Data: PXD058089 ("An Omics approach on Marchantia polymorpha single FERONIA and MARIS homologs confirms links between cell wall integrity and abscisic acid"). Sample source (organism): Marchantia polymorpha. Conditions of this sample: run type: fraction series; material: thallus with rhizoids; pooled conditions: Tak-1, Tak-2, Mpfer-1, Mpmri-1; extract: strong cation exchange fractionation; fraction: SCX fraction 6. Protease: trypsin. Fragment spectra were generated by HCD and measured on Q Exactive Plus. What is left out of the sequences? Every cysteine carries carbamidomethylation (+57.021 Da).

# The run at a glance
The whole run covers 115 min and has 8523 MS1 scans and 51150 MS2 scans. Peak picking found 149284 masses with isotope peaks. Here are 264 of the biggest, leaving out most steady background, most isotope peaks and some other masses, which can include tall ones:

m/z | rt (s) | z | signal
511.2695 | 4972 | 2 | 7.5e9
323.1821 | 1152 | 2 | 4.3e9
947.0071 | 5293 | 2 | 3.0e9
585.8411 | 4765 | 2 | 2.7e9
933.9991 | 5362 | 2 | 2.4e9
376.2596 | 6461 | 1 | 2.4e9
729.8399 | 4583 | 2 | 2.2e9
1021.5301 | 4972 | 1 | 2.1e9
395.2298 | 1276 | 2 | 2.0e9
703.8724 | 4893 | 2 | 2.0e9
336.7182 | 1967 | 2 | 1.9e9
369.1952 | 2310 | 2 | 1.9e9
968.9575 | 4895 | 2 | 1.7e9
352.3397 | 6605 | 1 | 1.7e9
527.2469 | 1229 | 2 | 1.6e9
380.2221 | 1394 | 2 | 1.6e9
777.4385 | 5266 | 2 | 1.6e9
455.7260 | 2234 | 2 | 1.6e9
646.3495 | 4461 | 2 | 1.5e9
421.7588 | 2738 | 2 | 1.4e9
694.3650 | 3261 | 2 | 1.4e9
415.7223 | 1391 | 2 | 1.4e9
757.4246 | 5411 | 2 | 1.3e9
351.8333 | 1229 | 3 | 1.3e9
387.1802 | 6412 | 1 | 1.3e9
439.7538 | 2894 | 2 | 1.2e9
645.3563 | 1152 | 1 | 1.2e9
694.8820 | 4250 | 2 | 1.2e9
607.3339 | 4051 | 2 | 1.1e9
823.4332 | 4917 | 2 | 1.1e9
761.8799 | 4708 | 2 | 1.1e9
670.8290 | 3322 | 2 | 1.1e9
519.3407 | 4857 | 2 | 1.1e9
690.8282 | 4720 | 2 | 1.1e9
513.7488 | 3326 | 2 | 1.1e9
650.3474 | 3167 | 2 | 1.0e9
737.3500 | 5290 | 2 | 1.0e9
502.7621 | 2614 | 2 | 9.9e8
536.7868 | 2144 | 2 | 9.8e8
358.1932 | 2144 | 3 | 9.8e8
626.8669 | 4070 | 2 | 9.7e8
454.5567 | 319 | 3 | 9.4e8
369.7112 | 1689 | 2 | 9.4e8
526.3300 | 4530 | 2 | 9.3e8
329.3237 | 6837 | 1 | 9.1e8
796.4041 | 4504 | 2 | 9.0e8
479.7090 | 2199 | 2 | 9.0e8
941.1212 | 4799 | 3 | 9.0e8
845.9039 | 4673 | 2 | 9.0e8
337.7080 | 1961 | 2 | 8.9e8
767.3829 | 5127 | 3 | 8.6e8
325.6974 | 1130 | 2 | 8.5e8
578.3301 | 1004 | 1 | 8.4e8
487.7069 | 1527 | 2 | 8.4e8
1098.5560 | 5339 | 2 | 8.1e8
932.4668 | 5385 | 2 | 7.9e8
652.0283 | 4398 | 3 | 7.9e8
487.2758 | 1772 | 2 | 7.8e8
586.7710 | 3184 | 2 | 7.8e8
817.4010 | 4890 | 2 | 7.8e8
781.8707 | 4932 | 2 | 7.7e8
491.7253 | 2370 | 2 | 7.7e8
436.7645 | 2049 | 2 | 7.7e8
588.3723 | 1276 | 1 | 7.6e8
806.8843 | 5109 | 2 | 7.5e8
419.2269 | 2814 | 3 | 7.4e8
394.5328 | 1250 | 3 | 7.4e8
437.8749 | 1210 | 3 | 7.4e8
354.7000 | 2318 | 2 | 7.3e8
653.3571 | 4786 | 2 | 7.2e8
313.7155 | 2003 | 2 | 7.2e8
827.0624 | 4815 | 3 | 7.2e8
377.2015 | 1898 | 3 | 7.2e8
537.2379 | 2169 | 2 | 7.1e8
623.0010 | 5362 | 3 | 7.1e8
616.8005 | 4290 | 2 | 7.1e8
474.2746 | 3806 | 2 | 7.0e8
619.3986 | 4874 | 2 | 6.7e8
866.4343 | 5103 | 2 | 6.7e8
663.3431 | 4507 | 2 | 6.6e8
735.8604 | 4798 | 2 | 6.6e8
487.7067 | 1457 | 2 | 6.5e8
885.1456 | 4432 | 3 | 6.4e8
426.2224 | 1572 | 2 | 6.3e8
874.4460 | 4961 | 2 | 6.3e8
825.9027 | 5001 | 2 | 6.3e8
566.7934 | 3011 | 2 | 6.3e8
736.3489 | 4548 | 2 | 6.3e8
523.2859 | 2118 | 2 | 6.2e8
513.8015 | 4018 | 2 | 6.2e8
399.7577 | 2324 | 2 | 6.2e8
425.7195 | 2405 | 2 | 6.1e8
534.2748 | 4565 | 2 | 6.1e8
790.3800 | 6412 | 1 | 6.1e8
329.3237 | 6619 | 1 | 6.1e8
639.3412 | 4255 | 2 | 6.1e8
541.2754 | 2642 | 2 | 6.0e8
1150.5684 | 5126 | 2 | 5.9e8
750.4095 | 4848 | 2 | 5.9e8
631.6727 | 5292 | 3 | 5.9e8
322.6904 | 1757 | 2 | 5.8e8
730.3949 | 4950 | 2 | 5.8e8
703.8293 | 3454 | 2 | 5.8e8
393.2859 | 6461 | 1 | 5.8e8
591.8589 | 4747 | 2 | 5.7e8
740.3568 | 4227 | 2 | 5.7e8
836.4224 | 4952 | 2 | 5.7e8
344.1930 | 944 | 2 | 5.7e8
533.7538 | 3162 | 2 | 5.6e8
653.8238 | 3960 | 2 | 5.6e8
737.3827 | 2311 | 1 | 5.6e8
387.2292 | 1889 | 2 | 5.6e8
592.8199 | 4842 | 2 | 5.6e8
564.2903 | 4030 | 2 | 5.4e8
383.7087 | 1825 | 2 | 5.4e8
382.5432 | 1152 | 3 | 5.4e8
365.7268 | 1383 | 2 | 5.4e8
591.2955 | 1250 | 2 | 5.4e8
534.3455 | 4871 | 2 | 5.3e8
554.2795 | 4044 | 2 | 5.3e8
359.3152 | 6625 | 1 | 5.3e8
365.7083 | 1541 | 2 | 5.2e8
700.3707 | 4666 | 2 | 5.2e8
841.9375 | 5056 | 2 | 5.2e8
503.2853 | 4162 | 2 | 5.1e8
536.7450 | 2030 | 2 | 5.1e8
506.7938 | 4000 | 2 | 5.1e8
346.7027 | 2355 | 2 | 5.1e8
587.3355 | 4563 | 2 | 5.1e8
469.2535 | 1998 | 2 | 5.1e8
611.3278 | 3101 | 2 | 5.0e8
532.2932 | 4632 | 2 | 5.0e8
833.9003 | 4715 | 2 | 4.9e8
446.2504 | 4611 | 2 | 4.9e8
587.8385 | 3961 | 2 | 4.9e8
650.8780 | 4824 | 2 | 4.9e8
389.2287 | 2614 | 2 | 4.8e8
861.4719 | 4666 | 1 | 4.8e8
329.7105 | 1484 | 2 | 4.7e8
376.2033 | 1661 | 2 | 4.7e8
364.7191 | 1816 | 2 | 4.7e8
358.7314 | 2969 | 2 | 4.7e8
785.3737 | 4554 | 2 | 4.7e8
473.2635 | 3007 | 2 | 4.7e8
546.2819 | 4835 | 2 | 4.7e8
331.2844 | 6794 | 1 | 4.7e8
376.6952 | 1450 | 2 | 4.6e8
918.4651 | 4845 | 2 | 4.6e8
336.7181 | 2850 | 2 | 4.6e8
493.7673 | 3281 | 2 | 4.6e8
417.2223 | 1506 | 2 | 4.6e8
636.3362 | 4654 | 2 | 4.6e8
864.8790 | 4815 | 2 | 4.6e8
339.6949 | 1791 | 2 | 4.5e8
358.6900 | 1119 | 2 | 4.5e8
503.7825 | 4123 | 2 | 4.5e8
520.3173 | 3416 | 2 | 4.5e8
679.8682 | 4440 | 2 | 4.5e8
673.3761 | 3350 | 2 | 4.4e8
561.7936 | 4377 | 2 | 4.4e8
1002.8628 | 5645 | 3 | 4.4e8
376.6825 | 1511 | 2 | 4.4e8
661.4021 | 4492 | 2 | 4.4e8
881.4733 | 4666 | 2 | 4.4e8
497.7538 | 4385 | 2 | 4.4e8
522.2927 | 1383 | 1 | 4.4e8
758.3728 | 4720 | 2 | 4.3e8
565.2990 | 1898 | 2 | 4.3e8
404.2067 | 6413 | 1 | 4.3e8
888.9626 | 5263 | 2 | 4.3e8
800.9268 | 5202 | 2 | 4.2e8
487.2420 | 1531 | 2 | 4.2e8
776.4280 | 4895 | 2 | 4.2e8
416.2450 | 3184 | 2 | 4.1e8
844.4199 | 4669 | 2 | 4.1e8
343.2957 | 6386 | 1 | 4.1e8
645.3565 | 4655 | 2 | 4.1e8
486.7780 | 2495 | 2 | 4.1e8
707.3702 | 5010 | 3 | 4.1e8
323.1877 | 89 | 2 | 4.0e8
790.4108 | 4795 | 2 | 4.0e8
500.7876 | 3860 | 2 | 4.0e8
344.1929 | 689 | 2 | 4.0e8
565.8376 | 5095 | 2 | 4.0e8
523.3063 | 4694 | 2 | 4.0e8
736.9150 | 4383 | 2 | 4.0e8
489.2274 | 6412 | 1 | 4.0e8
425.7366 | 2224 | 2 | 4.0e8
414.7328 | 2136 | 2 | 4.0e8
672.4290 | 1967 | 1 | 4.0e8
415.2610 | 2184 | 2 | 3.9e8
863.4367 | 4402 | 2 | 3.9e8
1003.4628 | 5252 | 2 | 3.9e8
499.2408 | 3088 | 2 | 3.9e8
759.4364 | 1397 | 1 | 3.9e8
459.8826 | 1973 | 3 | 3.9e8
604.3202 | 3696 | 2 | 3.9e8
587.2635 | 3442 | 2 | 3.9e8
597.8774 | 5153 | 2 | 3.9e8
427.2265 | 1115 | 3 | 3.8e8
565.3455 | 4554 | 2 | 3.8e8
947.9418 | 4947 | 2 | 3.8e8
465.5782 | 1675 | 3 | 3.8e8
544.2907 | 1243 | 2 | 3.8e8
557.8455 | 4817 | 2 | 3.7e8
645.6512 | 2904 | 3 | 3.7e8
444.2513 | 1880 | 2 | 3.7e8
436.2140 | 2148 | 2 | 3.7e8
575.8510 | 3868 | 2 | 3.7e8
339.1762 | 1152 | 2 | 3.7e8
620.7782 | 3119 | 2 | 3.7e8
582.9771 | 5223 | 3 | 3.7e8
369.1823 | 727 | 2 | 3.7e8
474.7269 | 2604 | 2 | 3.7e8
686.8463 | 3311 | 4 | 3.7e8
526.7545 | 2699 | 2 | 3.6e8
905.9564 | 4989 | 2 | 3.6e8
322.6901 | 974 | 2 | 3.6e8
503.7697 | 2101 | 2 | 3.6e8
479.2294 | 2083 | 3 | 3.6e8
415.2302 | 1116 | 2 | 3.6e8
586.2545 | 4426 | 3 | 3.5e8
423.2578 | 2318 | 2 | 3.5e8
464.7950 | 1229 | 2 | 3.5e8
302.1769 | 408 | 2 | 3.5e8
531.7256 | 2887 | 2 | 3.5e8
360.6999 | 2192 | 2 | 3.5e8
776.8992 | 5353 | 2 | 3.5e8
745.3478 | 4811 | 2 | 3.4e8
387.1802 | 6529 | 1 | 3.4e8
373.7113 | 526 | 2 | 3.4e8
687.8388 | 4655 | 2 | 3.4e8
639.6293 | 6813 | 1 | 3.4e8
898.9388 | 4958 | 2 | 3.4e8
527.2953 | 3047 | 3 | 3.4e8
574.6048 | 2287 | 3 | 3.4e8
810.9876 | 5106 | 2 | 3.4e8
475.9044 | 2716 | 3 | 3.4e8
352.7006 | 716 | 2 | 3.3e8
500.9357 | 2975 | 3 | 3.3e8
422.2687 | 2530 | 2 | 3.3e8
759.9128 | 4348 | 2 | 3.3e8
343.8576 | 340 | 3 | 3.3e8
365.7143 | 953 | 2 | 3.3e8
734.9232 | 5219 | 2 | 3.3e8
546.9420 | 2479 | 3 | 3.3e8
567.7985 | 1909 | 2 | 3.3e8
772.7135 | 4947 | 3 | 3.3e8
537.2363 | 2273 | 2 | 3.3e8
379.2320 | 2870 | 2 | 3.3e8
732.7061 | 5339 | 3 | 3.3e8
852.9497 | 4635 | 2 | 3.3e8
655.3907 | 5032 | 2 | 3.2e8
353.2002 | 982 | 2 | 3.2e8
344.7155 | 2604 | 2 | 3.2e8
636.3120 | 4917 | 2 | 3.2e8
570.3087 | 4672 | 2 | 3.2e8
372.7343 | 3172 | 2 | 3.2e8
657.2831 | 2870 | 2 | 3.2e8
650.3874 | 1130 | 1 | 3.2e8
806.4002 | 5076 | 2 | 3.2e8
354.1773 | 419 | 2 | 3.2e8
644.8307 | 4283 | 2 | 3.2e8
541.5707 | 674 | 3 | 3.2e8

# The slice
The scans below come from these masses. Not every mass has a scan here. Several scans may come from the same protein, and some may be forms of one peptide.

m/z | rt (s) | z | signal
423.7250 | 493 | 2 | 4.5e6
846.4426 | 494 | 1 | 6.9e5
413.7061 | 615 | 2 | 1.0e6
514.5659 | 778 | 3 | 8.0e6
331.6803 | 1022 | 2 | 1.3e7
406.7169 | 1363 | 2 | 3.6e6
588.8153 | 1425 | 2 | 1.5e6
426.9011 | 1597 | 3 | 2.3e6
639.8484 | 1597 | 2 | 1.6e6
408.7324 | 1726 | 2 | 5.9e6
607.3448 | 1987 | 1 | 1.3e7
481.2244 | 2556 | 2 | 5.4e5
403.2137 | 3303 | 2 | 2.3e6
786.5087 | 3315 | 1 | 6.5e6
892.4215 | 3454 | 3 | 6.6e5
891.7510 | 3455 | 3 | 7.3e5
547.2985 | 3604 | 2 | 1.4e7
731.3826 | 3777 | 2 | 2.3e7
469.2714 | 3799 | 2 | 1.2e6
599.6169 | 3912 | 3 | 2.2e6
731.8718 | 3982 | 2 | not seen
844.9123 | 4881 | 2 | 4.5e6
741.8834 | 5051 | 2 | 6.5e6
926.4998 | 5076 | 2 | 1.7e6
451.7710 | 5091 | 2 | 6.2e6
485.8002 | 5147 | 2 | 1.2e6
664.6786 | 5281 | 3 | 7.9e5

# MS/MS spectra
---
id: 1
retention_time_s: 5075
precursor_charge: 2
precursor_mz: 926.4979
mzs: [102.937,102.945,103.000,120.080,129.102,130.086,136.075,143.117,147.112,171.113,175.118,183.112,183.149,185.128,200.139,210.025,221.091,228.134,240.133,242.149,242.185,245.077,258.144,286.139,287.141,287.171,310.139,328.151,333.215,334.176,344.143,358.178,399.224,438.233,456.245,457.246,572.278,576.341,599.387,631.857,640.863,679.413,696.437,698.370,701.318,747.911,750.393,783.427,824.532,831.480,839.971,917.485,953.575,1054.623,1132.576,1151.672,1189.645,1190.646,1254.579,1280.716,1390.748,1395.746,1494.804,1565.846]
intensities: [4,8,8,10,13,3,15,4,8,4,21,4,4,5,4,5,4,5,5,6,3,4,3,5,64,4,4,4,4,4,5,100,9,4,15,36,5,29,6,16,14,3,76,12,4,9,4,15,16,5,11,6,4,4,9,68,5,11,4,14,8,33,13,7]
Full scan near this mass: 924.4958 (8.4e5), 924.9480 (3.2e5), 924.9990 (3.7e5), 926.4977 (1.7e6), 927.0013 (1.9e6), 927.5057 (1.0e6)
Suggested sequence: (ac)-MLAVDEPTEKPPTLLR
Confidence in the match: 0.99
Competing matches: nothing close
From: Uncharacterized protein (AXG93_1247s1210, A0A176WN21)
Marked peaks: y1 +R (175.12) | y5 (599.39) | y6 +P (696.44) | y7 +K (824.53) | y8 +E (953.58) | y9 +T (1054.62) | y10 +P (1151.67) | y10^2 (576.34) | y11 +E (1280.72) | y11^2 (640.86) | y12 +D (1395.75) | y12^2 (698.37) | y13 +V (1494.80) | y13^2 (747.91) | y14 +A (1565.85) | y14^2 (783.43) | y15^2 +L (839.97) | b2 +(ac)-ML (287.14) | b3 +A (358.18) | b4 +V (457.25) | b5 +D (572.28) | b6 +E (701.32) | y6-NH3 (679.41) | y11-H2O^2 (631.86) | parent-H2O^2 (917.49) | int. AV-CO (143.12) | int. AV (171.11) | int. LA (185.13) | int. EK-H2O (240.13) | int. DE (245.08) | int. EK (258.14) | int. AVD (286.14) | int. EPT-H2O (310.14) | int. EPT (328.15) | int. VDE (344.14) | int. LAVD (399.22) | int. PTEK (456.25)

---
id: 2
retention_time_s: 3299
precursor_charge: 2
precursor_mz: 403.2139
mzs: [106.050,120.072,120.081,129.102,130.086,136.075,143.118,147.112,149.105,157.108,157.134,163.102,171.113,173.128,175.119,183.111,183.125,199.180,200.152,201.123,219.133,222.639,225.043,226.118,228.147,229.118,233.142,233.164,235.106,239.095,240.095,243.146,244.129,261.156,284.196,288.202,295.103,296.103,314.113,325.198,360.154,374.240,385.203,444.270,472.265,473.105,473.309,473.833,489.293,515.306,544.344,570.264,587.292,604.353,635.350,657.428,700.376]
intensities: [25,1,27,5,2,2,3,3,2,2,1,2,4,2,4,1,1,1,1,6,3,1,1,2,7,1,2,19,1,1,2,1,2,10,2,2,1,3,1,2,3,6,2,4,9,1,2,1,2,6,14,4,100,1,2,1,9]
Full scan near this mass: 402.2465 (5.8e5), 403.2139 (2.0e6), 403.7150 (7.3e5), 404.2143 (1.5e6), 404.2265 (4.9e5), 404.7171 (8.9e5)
Suggested sequence: KNCAIIS
Confidence in the match: 0.70
Competing matches: other (prob. 0.30)
From: Peroxidase (AXG93_167s1310, A0A176WN95), if the peptide is right
Marked peaks: y1 +S (106.05) | y2 +I (219.13) | b2 +KN (243.15) | b5 +CAI (587.29) | b6 +I (700.38) | y2-H2O (201.12) | b2-NH3 (226.12) | b5-NH3 (570.26)
Apparently also in the isolation window: FIAVLNK (2+), giving y1 (147.11) | y2 (261.16) | y3 (374.24) | y4 (473.31) | b5 (544.34) | y6 (657.43)

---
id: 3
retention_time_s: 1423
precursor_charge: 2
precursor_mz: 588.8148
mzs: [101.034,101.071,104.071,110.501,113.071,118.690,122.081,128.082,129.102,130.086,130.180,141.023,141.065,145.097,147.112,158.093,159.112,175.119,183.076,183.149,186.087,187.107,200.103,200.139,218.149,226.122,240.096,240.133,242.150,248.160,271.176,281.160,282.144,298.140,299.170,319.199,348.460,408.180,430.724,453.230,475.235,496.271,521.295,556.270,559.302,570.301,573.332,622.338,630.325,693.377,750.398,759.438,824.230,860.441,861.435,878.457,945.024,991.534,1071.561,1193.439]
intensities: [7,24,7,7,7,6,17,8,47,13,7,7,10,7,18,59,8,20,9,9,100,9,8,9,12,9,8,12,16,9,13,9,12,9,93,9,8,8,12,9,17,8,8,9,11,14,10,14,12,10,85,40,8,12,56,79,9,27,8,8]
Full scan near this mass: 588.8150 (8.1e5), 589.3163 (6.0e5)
Suggested sequence: NAIQGATTTATK
Confidence in the match: 0.99
Competing matches: nothing close
From: Uncharacterized protein (AXG93_1862s1280, A0A176W7W6)
Marked peaks: y1 +K (147.11) | y2 +T (248.16) | y3 +A (319.20) | y5 +TT (521.30) | y6 +T (622.34) | y7 +A (693.38) | y8 +G (750.40) | y9 +Q (878.46) | y10 +I (991.53) | y10^2 (496.27) | b2 +NA (186.09) | b3 +I (299.17) | y1-H2O (129.10) | y1-NH3 (130.09) | y9-H2O (860.44) | y9-NH3 (861.44) | y9-H2O^2 (430.72) | b3-H2O (281.16) | b3-NH3 (282.14) | a2 (158.09) | a3 (271.18) | int. IQ (242.15) | imm. Q (101.07)

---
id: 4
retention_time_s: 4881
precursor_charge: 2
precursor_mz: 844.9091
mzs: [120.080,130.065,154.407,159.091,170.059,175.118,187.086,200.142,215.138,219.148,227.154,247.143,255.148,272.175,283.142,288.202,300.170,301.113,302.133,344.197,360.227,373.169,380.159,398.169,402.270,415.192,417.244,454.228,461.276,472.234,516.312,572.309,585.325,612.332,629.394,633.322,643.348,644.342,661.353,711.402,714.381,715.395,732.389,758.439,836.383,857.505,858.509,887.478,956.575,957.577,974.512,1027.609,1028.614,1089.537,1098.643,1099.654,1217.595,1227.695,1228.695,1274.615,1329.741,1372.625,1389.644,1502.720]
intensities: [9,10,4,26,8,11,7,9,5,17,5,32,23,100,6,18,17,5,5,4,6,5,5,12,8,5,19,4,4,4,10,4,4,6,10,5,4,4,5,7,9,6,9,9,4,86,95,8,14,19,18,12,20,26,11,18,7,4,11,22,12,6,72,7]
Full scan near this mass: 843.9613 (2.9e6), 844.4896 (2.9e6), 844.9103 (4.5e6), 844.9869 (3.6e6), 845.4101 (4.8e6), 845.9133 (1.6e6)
Suggested sequence: WIDGQDSEELVELR
Confidence in the match: 0.99
Competing matches: nothing close
From: Replication protein A C-terminal domain-containing protein (AXG93_1028s1140, A0A176WA62)
Marked peaks: y1 +R (175.12) | y2 +L (288.20) | y3 +E (417.24) | y4 +V (516.31) | y5 +L (629.39) | y6 +E (758.44) | y7 +E (887.48) | y8 +S (974.51) | y9 +D (1089.54) | y10 +Q (1217.60) | y11 +G (1274.62) | y12 +D (1389.64) | y13 +I (1502.72) | b2 +WI (300.17) | b3 +D (415.19) | y12-NH3 (1372.63) | a2 (272.18) | int. DGQ (301.11) | imm. W (159.09)
Apparently also in the isolation window: VFLTEAAVPGTTVGVVK (2+), giving b2 (247.14) | b3 (360.23) | y4 (402.27) | b4 (461.28) | b6 (661.35) | b7 (732.39) | y9 (857.51) | y10 (956.58) | y11 (1027.61) | y12 (1098.64) | y13 (1227.70)

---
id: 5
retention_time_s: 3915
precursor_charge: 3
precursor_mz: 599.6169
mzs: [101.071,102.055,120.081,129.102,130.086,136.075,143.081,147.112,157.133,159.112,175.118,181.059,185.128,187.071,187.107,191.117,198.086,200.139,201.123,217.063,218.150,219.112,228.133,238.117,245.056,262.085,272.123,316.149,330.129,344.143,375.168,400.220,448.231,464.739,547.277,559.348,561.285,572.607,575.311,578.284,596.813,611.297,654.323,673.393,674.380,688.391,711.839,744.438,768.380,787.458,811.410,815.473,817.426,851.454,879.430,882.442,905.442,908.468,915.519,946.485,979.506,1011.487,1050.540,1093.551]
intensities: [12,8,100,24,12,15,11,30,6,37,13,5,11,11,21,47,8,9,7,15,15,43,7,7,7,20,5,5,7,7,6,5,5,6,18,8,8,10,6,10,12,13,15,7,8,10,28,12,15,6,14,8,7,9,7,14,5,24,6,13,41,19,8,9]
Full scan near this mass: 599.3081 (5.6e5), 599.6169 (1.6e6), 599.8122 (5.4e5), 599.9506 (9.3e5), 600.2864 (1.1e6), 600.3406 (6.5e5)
Suggested sequence: M(ox)NLDDVFEQKDEVAK
Confidence in the match: 0.99
Competing matches: nothing close
From: Band 7 domain-containing protein (AXG93_2528s1050, A0A176WNL3)
Marked peaks: y1 +K (147.11) | y2 +A (218.15) | y3^2 +V (159.11) | y5 +DE (561.29) | y8 +EQK (946.49) | y9 +F (1093.55) | y9^2 (547.28) | y10^2 +V (596.81) | y11^2 +D (654.32) | y12^2 +D (711.84) | y13^2 +L (768.38) | b2 +M(ox)N (262.09) | b3 +L (375.17) | y1-H2O (129.10) | y1-NH3 (130.09) | y2-H2O (200.14) | y2-NH3 (201.12) | y7-H2O^2 (400.22) | y8-H2O^2 (464.74) | b2-CH4SO (198.09) | b2-NH3 (245.06) | parent-CH4SO^3 (578.28) | int. NL (228.13) | int. DDV (330.13) | int. LDD (344.14) | imm. Q (101.07) | imm. E (102.06) | imm. F (120.08)
Apparently also in the isolation window: SVEASLYCIR (2+), giving y1 (175.12) | b2 (187.11) | b3 (316.15) | y3 (448.23) | y4 (611.30) | y6 (811.41) | y7 (882.44) | y8 (1011.49)

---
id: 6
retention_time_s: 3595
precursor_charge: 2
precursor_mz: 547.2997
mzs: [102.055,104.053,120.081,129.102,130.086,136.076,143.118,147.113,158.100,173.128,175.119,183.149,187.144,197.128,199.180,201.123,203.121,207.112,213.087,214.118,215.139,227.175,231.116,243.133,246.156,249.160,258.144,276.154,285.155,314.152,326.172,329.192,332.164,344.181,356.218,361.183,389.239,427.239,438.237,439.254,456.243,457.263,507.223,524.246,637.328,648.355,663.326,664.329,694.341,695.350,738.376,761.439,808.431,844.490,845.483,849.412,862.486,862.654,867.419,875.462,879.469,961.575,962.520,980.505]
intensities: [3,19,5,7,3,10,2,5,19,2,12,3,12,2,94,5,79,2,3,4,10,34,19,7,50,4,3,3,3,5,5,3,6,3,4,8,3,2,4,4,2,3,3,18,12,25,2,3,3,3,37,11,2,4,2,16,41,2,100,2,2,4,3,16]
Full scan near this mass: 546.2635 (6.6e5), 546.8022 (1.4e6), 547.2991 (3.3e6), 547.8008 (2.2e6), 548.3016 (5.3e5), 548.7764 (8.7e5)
Suggested sequence: IIETLYDAR
Confidence in the match: 0.99
Competing matches: nothing close
From: FAS1 domain-containing protein (AXG93_115s1680, A0A176W5X8)
Marked peaks: y1 +R (175.12) | y2 +A (246.16) | y3 +D (361.18) | y4 +Y (524.25) | y5 +L (637.33) | y6 +T (738.38) | y7 +E (867.42) | y8 +I (980.51) | b2 +II (227.18) | b3 +E (356.22) | b4 +T (457.26) | y4-NH3 (507.22) | y7-H2O (849.41) | b4-H2O (439.25) | a2 (199.18) | int. TL-CO (187.14) | int. TL-H2O (197.13) | int. TL (215.14) | int. IE (243.13) | int. IET-H2O (326.17) | int. IET (344.18) | imm. E (102.06) | imm. Y (136.08)

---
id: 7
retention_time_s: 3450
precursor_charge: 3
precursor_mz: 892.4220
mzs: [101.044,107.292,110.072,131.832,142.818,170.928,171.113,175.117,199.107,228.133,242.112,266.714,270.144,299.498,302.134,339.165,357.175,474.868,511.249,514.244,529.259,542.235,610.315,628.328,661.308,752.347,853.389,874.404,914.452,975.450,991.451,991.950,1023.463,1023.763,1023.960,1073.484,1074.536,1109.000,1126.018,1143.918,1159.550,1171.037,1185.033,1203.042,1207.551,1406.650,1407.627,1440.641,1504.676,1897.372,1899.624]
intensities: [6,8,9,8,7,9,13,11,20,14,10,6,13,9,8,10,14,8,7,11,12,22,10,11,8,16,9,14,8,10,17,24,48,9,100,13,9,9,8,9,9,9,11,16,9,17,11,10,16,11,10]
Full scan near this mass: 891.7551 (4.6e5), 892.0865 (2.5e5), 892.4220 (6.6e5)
Suggested sequence: TPASTAVPYSGHPASSM(ox)TPNPSVNMR selected as M+2
Confidence in the match: 0.85
Competing matches: other (prob. 0.15)
From: Replication protein A C-terminal domain-containing protein (AXG93_1028s1140, A0A176WA62)
Marked peaks: y1 +R (175.12) | y8 (914.45) | y13 (1407.63) | y14 +P (1504.68) | y19^2 (1023.46) | b2 +TP (199.11) | b3 +A (270.14) | b4 +S (357.18) | b6 +TA (529.26) | b7 +V (628.33) | b4-H2O (339.17) | b6-H2O (511.25) | b7-H2O (610.32) | b15-H2O (1406.65) | a2 (171.11) | int. PYSGH (542.24) | imm. H (110.07) | y19^2 M+1 (1023.96)

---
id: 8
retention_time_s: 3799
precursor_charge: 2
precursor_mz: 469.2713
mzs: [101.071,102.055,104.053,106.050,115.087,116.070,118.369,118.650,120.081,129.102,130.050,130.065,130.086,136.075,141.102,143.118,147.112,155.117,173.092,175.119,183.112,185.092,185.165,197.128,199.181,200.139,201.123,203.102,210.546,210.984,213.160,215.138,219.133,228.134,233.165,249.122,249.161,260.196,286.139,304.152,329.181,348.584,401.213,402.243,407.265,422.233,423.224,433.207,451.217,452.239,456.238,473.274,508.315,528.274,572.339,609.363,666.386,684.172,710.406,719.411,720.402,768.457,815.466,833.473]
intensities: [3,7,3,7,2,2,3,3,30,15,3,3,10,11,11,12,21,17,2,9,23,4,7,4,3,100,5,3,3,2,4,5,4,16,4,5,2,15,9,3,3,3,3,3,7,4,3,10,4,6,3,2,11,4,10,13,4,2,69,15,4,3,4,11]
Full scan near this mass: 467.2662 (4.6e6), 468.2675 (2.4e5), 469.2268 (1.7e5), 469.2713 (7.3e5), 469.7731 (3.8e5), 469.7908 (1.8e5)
Suggested sequence: NITTTFLK
Confidence in the match: 0.99
Competing matches: nothing close
From: Uncharacterized protein (AXG93_1247s1210, A0A176WN21)
Marked peaks: y1 +K (147.11) | y2 +L (260.20) | y3 +F (407.27) | y4 +T (508.32) | y5 +T (609.36) | y6 +T (710.41) | b2 +NI (228.13) | b3 +T (329.18) | y1-H2O (129.10) | y1-NH3 (130.09) | a2 (200.14) | int. TT-H2O (185.09) | int. IT-H2O (197.13) | int. TT (203.10) | int. IT (215.14) | int. TF (249.12) | int. TTT-H2O (286.14) | int. TTT (304.15) | int. TTTF (451.22) | imm. F (120.08)

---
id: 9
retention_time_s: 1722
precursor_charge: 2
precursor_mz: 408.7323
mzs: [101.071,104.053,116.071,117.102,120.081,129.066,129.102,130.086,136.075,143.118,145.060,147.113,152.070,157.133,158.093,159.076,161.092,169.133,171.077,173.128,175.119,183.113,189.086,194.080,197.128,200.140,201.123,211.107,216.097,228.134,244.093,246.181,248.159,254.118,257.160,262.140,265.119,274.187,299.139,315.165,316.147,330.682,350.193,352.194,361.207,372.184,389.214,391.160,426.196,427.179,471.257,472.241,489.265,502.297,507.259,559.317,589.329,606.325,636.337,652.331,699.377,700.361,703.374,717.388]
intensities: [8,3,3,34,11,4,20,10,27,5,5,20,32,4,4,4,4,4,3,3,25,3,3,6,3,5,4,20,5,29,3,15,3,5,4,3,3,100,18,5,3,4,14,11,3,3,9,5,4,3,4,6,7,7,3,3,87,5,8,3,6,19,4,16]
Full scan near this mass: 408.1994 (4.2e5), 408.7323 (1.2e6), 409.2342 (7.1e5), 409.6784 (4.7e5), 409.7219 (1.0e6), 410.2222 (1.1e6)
Suggested sequence: VQSLDVR
Confidence in the match: 0.99
Competing matches: nothing close
From: Band 7 domain-containing protein (AXG93_2528s1050, A0A176WNL3)
Marked peaks: y1 +R (175.12) | y2 +V (274.19) | y3 +D (389.21) | y4 +L (502.30) | y5 +S (589.33) | y6 +Q (717.39) | b2 +VQ (228.13) | b3 +S (315.17) | y1-NH3 (158.09) | y2-NH3 (257.16) | y3-NH3 (372.18) | y6-H2O (699.38) | y6-NH3 (700.36) | y6-H2O^2 (350.19) | b2-NH3 (211.11) | a2 (200.14) | int. SL-CO (173.13) | int. SL-H2O (183.11) | int. SL (201.12) | int. QS (216.10) | int. SLD (316.15) | imm. Q (101.07)

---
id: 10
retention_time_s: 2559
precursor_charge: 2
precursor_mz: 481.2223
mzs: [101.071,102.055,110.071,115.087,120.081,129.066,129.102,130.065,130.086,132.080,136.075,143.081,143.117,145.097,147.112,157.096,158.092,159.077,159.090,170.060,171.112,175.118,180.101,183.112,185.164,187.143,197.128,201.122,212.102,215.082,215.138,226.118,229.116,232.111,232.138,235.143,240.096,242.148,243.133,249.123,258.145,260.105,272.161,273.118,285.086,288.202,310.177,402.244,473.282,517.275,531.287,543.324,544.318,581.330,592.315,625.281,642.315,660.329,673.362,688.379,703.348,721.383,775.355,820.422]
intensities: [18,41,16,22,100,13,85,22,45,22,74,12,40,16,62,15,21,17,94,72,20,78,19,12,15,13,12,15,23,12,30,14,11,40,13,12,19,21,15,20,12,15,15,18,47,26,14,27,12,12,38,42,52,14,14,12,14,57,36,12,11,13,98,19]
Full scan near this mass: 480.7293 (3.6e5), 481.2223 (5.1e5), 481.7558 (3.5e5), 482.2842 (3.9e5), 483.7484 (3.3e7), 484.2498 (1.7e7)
Suggested sequence: WDEENLR
Confidence in the match: 0.98
Competing matches: nothing close
From: Uncharacterized protein (AXG93_1247s1210, A0A176WN21)
Marked peaks: y1 +R (175.12) | y2 +L (288.20) | y3 +N (402.24) | y4 +E (531.29) | y5 +E (660.33) | y6 +D (775.36) | y1-NH3 (158.09) | y5-H2O (642.32) | imm. E (102.06) | imm. W (159.09)

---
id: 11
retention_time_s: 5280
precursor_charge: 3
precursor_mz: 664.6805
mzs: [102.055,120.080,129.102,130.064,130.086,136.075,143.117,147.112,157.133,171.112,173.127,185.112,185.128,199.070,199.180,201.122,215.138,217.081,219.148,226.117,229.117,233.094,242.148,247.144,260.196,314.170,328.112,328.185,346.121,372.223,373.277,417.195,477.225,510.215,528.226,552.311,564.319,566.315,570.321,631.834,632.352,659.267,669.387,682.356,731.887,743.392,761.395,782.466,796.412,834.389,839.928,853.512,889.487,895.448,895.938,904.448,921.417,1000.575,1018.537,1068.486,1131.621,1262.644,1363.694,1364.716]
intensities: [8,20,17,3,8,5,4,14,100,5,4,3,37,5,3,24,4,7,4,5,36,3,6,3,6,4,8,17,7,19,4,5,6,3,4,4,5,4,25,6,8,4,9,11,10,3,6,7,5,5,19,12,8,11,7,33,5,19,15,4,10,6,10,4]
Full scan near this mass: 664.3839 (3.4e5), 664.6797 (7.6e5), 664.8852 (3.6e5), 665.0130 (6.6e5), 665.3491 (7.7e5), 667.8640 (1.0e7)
Suggested sequence: AIESEVTMIEKEGSDLLK
Confidence in the match: 0.99
Competing matches: nothing close
From: Uncharacterized protein (AXG93_1862s1280, A0A176W7W6)
Marked peaks: y1 +K (147.11) | y2 +L (260.20) | y3 +L (373.28) | y6 +GSD (632.35) | y7 +E (761.40) | y8 +K (889.49) | y9 +E (1018.54) | y10 +I (1131.62) | y10^2 (566.32) | y11^2 +M (631.83) | y12 +T (1363.69) | y12^2 (682.36) | y13^2 +V (731.89) | y14^2 +E (796.41) | y15^2 +S (839.93) | y16^2 +E (904.45) | b2 +AI (185.13) | b3 +E (314.17) | y1-H2O (129.10) | y1-NH3 (130.09) | y7-H2O (743.39) | y16-H2O^2 (895.45) | y16-NH3^2 (895.94) | a2 (157.13) | int. VT-CO (173.13) | int. ES-H2O (199.07) | int. VT (201.12) | int. ES (217.08) | int. EV (229.12) | int. TM (233.09) | int. ESE-H2O (328.11) | int. ESE (346.12) | int. SEVT (417.20) | imm. E (102.06)
Apparently also in the isolation window: IQVASVVAGVFSNSGVSENK (3+), giving b2 (242.15) | y4 (477.23) | y8 (834.39) | y9 (921.42) | y10 (1068.49)

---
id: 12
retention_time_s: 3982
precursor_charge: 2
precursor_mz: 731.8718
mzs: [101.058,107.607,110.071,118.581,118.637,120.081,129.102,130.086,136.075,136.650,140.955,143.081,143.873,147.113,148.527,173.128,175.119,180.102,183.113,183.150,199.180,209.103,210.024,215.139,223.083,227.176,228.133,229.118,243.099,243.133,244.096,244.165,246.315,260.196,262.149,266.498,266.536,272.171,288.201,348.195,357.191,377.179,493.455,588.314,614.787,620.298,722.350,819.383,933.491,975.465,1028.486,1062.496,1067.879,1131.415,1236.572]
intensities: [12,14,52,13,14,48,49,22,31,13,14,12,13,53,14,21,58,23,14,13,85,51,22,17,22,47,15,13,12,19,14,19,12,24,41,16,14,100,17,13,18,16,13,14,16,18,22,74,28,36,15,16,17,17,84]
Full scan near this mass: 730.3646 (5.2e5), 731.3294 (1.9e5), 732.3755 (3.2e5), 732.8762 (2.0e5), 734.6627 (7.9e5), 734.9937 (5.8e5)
Suggested sequence: LLSSSGVAEEIN(deam)SR
Confidence in the match: 0.99
Competing matches: nothing close
From: FAS1 domain-containing protein (AXG93_115s1680, A0A176W5X8)
Marked peaks: y1 +R (175.12) | y2 +S (262.15) | y3 +N(deam) (377.18) | y7 (819.38) | y9 +GV (975.47) | y10 +S (1062.50) | y12 +SS (1236.57) | b2 +LL (227.18) | a2 (199.18) | int. GVA (228.13)

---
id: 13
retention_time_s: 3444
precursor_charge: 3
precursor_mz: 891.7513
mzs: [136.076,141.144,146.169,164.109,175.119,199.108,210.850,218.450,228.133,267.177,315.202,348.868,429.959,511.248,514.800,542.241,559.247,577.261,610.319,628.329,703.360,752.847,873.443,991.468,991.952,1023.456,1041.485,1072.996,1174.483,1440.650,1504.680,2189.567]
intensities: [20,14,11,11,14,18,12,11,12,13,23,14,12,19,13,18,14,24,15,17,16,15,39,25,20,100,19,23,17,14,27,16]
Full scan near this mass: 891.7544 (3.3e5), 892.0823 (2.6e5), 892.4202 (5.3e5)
Suggested sequence: TPASTAVPYSGHPASSM(ox)TPNPSVNMR
Confidence in the match: 0.60
Competing matches: other (prob. 0.40)
From: Replication protein A C-terminal domain-containing protein (AXG93_1028s1140, A0A176WA62), if the peptide is right
Marked peaks: y1 +R (175.12) | y6 (703.36) | y14 (1504.68) | y14^2 (752.85) | y19^2 (1023.46) | y20^2 +V (1073.00) | b2 +TP (199.11) | b7 (628.33) | y19-CH4SO^2 (991.47) | b6-H2O (511.25) | b7-H2O (610.32) | imm. Y (136.08)

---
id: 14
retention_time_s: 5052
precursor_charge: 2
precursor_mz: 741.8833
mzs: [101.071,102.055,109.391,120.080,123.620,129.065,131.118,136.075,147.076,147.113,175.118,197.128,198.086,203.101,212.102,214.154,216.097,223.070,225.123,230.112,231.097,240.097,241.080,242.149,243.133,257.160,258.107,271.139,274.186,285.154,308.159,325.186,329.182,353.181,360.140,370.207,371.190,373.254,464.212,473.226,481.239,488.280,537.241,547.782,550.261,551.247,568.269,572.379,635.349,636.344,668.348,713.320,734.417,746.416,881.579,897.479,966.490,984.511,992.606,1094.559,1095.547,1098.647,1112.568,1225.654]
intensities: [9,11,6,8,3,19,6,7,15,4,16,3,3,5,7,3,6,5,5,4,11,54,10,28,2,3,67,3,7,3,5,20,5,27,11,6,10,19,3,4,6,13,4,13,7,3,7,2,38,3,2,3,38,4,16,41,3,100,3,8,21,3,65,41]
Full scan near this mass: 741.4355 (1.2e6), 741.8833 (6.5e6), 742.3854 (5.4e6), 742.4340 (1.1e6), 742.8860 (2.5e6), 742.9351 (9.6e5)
Suggested sequence: EQIQSYVFDVVR
Confidence in the match: 0.99
Competing matches: nothing close
From: Band 7 domain-containing protein (AXG93_2528s1050, A0A176WNL3)
Marked peaks: y1 +R (175.12) | y2 +V (274.19) | y3 +V (373.25) | y4 +D (488.28) | y5 +F (635.35) | y6 +V (734.42) | y7 +Y (897.48) | y8 +S (984.51) | y9 +Q (1112.57) | y10 +I (1225.65) | b2 +EQ (258.11) | b3 +I (371.19) | y2-NH3 (257.16) | y9-H2O (1094.56) | y9-NH3 (1095.55) | y9-H2O^2 (547.78) | y11-H2O^2 (668.35) | b2-H2O (240.10) | b2-NH3 (241.08) | b3-H2O (353.18) | b4-H2O (481.24) | b5-H2O (568.27) | a1 (102.06) | a2 (230.11) | int. QS-H2O (198.09) | int. QI-CO (214.15) | int. QS (216.10) | int. QI (242.15) | int. IQS (329.18) | int. QIQ (370.21) | imm. Q (101.07) | imm. F (120.08) | imm. Y (136.08)

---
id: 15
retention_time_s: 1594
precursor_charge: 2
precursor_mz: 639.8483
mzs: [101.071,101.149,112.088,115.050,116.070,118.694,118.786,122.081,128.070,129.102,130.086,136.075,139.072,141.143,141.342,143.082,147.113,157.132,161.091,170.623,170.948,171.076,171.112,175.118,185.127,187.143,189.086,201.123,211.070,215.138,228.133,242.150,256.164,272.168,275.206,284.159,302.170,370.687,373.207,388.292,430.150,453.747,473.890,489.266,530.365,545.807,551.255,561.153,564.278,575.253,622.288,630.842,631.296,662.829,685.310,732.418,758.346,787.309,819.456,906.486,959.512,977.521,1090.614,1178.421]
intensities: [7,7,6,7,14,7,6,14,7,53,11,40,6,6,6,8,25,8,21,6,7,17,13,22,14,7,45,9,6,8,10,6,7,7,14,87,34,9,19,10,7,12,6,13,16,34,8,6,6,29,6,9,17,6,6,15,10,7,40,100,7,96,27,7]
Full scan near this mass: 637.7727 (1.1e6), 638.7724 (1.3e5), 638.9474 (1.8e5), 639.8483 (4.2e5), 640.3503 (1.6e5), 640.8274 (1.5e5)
Suggested sequence: STLASSSDAALKK
Confidence in the match: 0.99
Competing matches: nothing close
From: Uncharacterized protein (AXG93_1247s1210, A0A176WN21)
Marked peaks: y1 +K (147.11) | y2 +K (275.21) | y3 +L (388.29) | y5 +AA (530.37) | y7 +SD (732.42) | y8 +S (819.46) | y9 +S (906.49) | y9^2 (453.75) | y10 +A (977.52) | y10^2 (489.27) | y11 +L (1090.61) | y11^2 (545.81) | b2 +ST (189.09) | b3 +L (302.17) | b4 +A (373.21) | y1-H2O (129.10) | y1-NH3 (130.09) | y10-H2O (959.51) | b2-H2O (171.08) | b3-H2O (284.16) | a2 (161.09) | parent-H2O^2 (630.84) | int. AA (143.08) | int. LA-CO (157.13) | int. LA (185.13) | int. TL-CO (187.14) | int. TL (215.14) | int. AAL (256.16)

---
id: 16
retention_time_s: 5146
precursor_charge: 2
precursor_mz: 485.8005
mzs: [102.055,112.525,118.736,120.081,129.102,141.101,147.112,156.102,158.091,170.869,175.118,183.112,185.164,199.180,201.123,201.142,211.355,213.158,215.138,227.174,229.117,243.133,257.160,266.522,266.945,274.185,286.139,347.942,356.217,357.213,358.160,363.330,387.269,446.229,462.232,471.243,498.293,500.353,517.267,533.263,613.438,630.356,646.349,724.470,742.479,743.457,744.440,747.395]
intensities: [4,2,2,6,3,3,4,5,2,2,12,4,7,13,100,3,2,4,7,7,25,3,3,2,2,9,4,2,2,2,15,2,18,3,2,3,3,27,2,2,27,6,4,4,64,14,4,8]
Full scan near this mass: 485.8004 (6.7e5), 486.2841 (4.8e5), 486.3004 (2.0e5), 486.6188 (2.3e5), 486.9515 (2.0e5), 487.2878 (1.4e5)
Suggested sequence: DIELLLVR
Confidence in the match: 0.99
Competing matches: nothing close
From: Uncharacterized protein (AXG93_1712s1420, A0A176W0G8)
Marked peaks: y1 +R (175.12) | y2 +V (274.19) | y3 +L (387.27) | y4 +L (500.35) | y5 +L (613.44) | y6 +E (742.48) | b2 +DI (229.12) | b3 +E (358.16) | b4 +L (471.24) | y1-NH3 (158.09) | y2-NH3 (257.16) | y6-H2O (724.47) | a2 (201.12) | int. LV-CO (185.16) | int. LL-CO (199.18) | int. LV (213.16) | int. IE-CO (215.14) | int. LL (227.17) | int. IE (243.13) | int. IEL (356.22) | imm. E (102.06)

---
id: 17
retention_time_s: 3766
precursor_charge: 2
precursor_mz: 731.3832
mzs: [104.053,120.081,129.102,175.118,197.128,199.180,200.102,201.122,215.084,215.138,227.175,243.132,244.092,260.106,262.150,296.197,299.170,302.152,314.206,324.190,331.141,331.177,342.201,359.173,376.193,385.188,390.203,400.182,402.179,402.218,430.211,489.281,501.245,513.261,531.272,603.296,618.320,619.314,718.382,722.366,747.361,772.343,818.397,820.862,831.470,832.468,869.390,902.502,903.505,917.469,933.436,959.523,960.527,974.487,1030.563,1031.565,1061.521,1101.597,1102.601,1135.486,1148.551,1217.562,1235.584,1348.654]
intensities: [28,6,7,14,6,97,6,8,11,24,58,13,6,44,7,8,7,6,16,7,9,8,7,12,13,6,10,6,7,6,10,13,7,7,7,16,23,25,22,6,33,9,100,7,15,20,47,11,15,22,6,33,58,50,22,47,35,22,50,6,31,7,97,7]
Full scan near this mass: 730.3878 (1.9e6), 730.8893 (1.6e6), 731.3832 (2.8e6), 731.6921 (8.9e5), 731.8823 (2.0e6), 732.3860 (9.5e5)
Against scan 12, the neutral mass is about 0.98 Da lighter. The peaks in common include that scan's b2, y1 and y2. Shifted by that mass: scan 12's y3 to 376.19, y7 to 818.40, y9 to 974.49, y10 to 1061.52, y12 to 1235.58.
Suggested sequence: LLSSSGVAEEINSR
Confidence in the match: 0.99
Competing matches: nothing close
From: FAS1 domain-containing protein (AXG93_115s1680, A0A176W5X8)
Marked peaks: y1 +R (175.12) | y2 +S (262.15) | y3 +N (376.19) | y4 +I (489.28) | y5 +E (618.32) | y6 +E (747.36) | y7 +A (818.40) | y8 +V (917.47) | y9 +G (974.49) | y10 +S (1061.52) | y11 +S (1148.55) | y12 +S (1235.58) | b2 +LL (227.18) | b3 +S (314.21) | y12-H2O (1217.56) | b3-H2O (296.20) | a2 (199.18) | int. LS (201.12) | int. EI-CO (215.14) | int. EI (243.13)
Apparently also in the isolation window: GAMVAAGALVTQNTR (2+), giving b3 (260.11) | b4 (359.17) | b5 (430.21) | b6 (501.25) | y5 (619.31) | y6 (718.38) | y7 (831.47) | y8 (902.50) | y9 (959.52) | y10 (1030.56) | y11 (1101.60)

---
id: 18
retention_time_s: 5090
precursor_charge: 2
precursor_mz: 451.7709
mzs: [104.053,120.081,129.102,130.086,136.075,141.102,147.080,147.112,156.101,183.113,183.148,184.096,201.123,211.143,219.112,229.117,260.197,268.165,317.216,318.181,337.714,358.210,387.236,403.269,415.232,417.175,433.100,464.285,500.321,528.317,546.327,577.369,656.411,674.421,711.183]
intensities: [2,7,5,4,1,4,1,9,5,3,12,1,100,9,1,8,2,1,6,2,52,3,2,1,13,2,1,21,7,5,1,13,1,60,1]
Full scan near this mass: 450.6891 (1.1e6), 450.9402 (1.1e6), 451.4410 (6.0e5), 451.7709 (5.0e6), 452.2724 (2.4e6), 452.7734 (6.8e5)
Suggested sequence: DIPLFGIK
Confidence in the match: 0.99
Competing matches: nothing close
From: Uncharacterized protein (AXG93_1862s1280, A0A176W7W6)
Marked peaks: y1 +K (147.11) | y2 +I (260.20) | y3 +G (317.22) | y4 +F (464.29) | y5 +L (577.37) | y6 +P (674.42) | y6^2 (337.71) | b2 +DI (229.12) | y1-H2O (129.10) | y1-NH3 (130.09) | a2 (201.12) | int. IP-CO (183.15) | int. IP (211.14) | int. LFG (318.18) | int. PLF (358.21) | int. PLFG (415.23) | int. PLFGI (528.32) | imm. F (120.08)

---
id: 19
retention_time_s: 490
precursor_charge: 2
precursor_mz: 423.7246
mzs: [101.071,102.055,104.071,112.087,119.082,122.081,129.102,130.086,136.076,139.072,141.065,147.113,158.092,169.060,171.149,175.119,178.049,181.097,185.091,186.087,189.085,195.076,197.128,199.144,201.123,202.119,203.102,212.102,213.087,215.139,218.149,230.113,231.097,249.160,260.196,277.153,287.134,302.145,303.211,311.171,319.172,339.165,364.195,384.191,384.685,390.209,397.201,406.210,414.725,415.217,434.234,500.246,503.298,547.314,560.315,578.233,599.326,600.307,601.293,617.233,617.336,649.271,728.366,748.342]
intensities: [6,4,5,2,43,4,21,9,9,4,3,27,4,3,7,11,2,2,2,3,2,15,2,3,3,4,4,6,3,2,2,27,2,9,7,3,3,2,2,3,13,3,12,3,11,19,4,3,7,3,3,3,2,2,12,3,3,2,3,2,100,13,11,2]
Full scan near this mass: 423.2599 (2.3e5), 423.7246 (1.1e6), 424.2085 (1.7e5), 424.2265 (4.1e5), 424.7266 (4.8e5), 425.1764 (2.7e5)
Suggested sequence: TQGGLAGSR
Confidence in the match: 0.99
Competing matches: nothing close
From: Replication protein A C-terminal domain-containing protein (AXG93_1028s1140, A0A176WA62)
Marked peaks: y1 +R (175.12) | y3 +GS (319.17) | y4 +A (390.21) | y5 +L (503.30) | y6 +G (560.32) | y7 +G (617.34) | b2 +TQ (230.11) | b3 +G (287.13) | y1-NH3 (158.09) | y3-NH3 (302.15) | y7-H2O (599.33) | y7-NH3 (600.31) | y8-NH3 (728.37) | y8-H2O^2 (364.20) | b2-H2O (212.10) | b2-NH3 (213.09) | a2 (202.12) | int. QG (186.09) | imm. Q (101.07) | imm. R-NH3 (112.09)

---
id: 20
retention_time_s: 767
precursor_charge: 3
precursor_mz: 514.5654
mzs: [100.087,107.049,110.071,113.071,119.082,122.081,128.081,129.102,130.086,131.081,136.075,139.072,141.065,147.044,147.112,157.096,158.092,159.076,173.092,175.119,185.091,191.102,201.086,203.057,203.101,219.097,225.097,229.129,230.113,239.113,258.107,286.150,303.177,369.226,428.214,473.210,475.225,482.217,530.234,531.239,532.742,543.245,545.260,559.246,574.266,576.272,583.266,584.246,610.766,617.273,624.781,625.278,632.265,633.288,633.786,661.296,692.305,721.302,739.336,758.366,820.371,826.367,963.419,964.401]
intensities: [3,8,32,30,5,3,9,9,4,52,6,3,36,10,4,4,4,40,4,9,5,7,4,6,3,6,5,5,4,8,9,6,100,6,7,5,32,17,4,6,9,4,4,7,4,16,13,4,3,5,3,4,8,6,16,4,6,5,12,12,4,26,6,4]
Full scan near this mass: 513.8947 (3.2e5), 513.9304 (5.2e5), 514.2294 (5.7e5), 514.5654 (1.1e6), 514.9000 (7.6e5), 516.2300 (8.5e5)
Suggested sequence: none found

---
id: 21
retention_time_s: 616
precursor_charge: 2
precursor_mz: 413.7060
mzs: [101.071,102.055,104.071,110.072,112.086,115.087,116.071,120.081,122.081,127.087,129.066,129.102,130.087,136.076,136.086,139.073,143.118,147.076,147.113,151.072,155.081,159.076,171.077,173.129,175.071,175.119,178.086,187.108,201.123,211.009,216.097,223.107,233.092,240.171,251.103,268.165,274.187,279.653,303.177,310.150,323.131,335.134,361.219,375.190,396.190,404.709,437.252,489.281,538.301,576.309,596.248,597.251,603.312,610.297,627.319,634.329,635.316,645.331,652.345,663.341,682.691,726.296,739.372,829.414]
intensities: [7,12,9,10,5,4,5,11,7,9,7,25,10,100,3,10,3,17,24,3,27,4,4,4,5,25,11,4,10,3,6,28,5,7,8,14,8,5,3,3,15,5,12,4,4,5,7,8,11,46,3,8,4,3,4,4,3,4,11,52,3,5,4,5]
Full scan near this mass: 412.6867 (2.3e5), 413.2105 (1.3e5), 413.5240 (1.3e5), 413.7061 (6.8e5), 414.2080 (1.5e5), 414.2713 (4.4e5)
Suggested sequence: YSSQSVR
Confidence in the match: 0.95
Competing matches: nothing close
From: Uncharacterized protein (AXG93_1247s1210, A0A176WN21)
Marked peaks: y1 +R (175.12) | y2 +V (274.19) | y3 +S (361.22) | y4 +Q (489.28) | y5 +S (576.31) | y6 +S (663.34) | b2 +YS (251.10) | y5-H2O^2 (279.65) | y6-H2O (645.33) | b2-H2O (233.09) | a2 (223.11) | int. SS-CO (147.08) | int. SS (175.07) | int. SV (187.11) | int. SQ (216.10) | imm. Q (101.07) | imm. R-NH3 (112.09) | imm. Y (136.08)

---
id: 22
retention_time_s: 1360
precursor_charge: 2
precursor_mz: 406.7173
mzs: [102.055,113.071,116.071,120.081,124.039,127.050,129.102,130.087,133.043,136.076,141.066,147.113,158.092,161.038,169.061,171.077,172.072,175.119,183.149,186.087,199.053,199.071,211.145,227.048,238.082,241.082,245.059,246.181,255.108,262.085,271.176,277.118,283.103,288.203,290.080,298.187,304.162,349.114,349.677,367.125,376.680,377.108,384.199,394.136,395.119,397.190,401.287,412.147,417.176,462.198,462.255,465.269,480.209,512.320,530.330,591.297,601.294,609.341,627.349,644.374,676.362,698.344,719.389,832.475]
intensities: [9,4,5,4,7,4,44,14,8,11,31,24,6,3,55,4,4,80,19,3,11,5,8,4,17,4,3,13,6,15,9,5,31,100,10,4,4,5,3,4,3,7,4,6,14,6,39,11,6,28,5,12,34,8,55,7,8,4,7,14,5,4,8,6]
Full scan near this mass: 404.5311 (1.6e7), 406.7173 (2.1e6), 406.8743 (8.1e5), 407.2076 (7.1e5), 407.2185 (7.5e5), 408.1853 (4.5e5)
Suggested sequence: (pyro)-QGNLLER
Confidence in the match: 0.35
Competing matches: other (prob. 0.65)
From: Uncharacterized protein (AXG93_3817s1240, A0A176W1Y8), if the peptide is right
Marked peaks: y1 +R (175.12) | y2 +E (304.16) | y4 +LL (530.33) | y5 +N (644.37) | b2 +(pyro)-QG (169.06) | b3 +N (283.10) | y1-NH3 (158.09) | y4-H2O (512.32) | y5-NH3 (627.35) | a2 (141.07) | a3 (255.11) | imm. E (102.06)

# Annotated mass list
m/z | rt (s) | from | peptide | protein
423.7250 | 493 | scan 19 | TQGGLAGSR | Replication protein A C-terminal domain-containing protein (A0A176WA62)
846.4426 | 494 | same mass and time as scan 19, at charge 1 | TQGGLAGSR | Replication protein A C-terminal domain-containing protein (A0A176WA62)
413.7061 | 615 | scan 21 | YSSQSVR | Uncharacterized protein (A0A176WN21)
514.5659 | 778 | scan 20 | unknown | -
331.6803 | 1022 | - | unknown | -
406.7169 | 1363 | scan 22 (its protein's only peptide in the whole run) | (pyro)-QGNLLER (only a guess) | Uncharacterized protein (A0A176W1Y8), if the peptide is right (rests on one peptide)
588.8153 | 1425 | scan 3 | NAIQGATTTATK | Uncharacterized protein (A0A176W7W6)
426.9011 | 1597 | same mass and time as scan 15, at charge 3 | STLASSSDAALKK | Uncharacterized protein (A0A176WN21)
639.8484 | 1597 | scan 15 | STLASSSDAALKK | Uncharacterized protein (A0A176WN21)
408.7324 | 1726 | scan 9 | VQSLDVR | Band 7 domain-containing protein (A0A176WNL3)
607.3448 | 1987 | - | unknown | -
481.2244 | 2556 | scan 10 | WDEENLR | Uncharacterized protein (A0A176WN21)
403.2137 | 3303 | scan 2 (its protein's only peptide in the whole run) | KNCAIIS (uncertain) | Peroxidase (A0A176WN95), if the peptide is right (rests on one peptide)
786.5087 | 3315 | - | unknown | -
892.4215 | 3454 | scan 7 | TPASTAVPYSGHPASSM(ox)TPNPSVNMR selected as M+2 | Replication protein A C-terminal domain-containing protein (A0A176WA62)
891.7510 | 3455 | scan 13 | TPASTAVPYSGHPASSM(ox)TPNPSVNMR (uncertain) | Replication protein A C-terminal domain-containing protein (A0A176WA62), if the peptide is right
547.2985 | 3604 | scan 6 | IIETLYDAR | FAS1 domain-containing protein (A0A176W5X8)
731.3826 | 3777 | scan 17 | LLSSSGVAEEINSR | FAS1 domain-containing protein (A0A176W5X8)
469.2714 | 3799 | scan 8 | NITTTFLK | Uncharacterized protein (A0A176WN21)
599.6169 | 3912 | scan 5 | M(ox)NLDDVFEQKDEVAK | Band 7 domain-containing protein (A0A176WNL3)
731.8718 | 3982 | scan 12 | LLSSSGVAEEIN(deam)SR | FAS1 domain-containing protein (A0A176W5X8)
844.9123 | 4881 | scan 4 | WIDGQDSEELVELR | Replication protein A C-terminal domain-containing protein (A0A176WA62)
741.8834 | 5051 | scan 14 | EQIQSYVFDVVR | Band 7 domain-containing protein (A0A176WNL3)
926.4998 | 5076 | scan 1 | (ac)-MLAVDEPTEKPPTLLR | Uncharacterized protein (A0A176WN21)
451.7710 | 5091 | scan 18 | DIPLFGIK | Uncharacterized protein (A0A176W7W6)
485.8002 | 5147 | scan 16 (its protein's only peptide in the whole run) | DIELLLVR | Uncharacterized protein (A0A176W0G8) (rests on one peptide)
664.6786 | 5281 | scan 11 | AIESEVTMIEKEGSDLLK | Uncharacterized protein (A0A176W7W6)

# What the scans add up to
- Scans 1, 8, 10, 15 and 21: 5 peptides of Uncharacterized protein (AXG93_1247s1210, A0A176WN21). These scans cover residues 1-16, 397-417, 494-500 and 786-792 of its 834 residues.
- Scans 3, 11 and 18: 3 peptides of Uncharacterized protein (AXG93_1862s1280, A0A176W7W6). These scans cover residues 80-87, 96-113 and 124-135 of its 181 residues.
- Scans 4, 7 and 19: 3 peptides of Replication protein A C-terminal domain-containing protein (AXG93_1028s1140, A0A176WA62). These scans cover residues 109-122 and 176-210 of its 357 residues. Scan 13 may belong here too.
- Scans 5, 9 and 14: 3 peptides of Band 7 domain-containing protein (AXG93_2528s1050, A0A176WNL3). These scans cover residues 49-55, 93-104 and 110-124 of its 291 residues.
- Scans 6, 12 and 17: 2 peptides of FAS1 domain-containing protein (AXG93_115s1680, A0A176W5X8). These scans cover residues 41-54 and 304-312 of its 409 residues.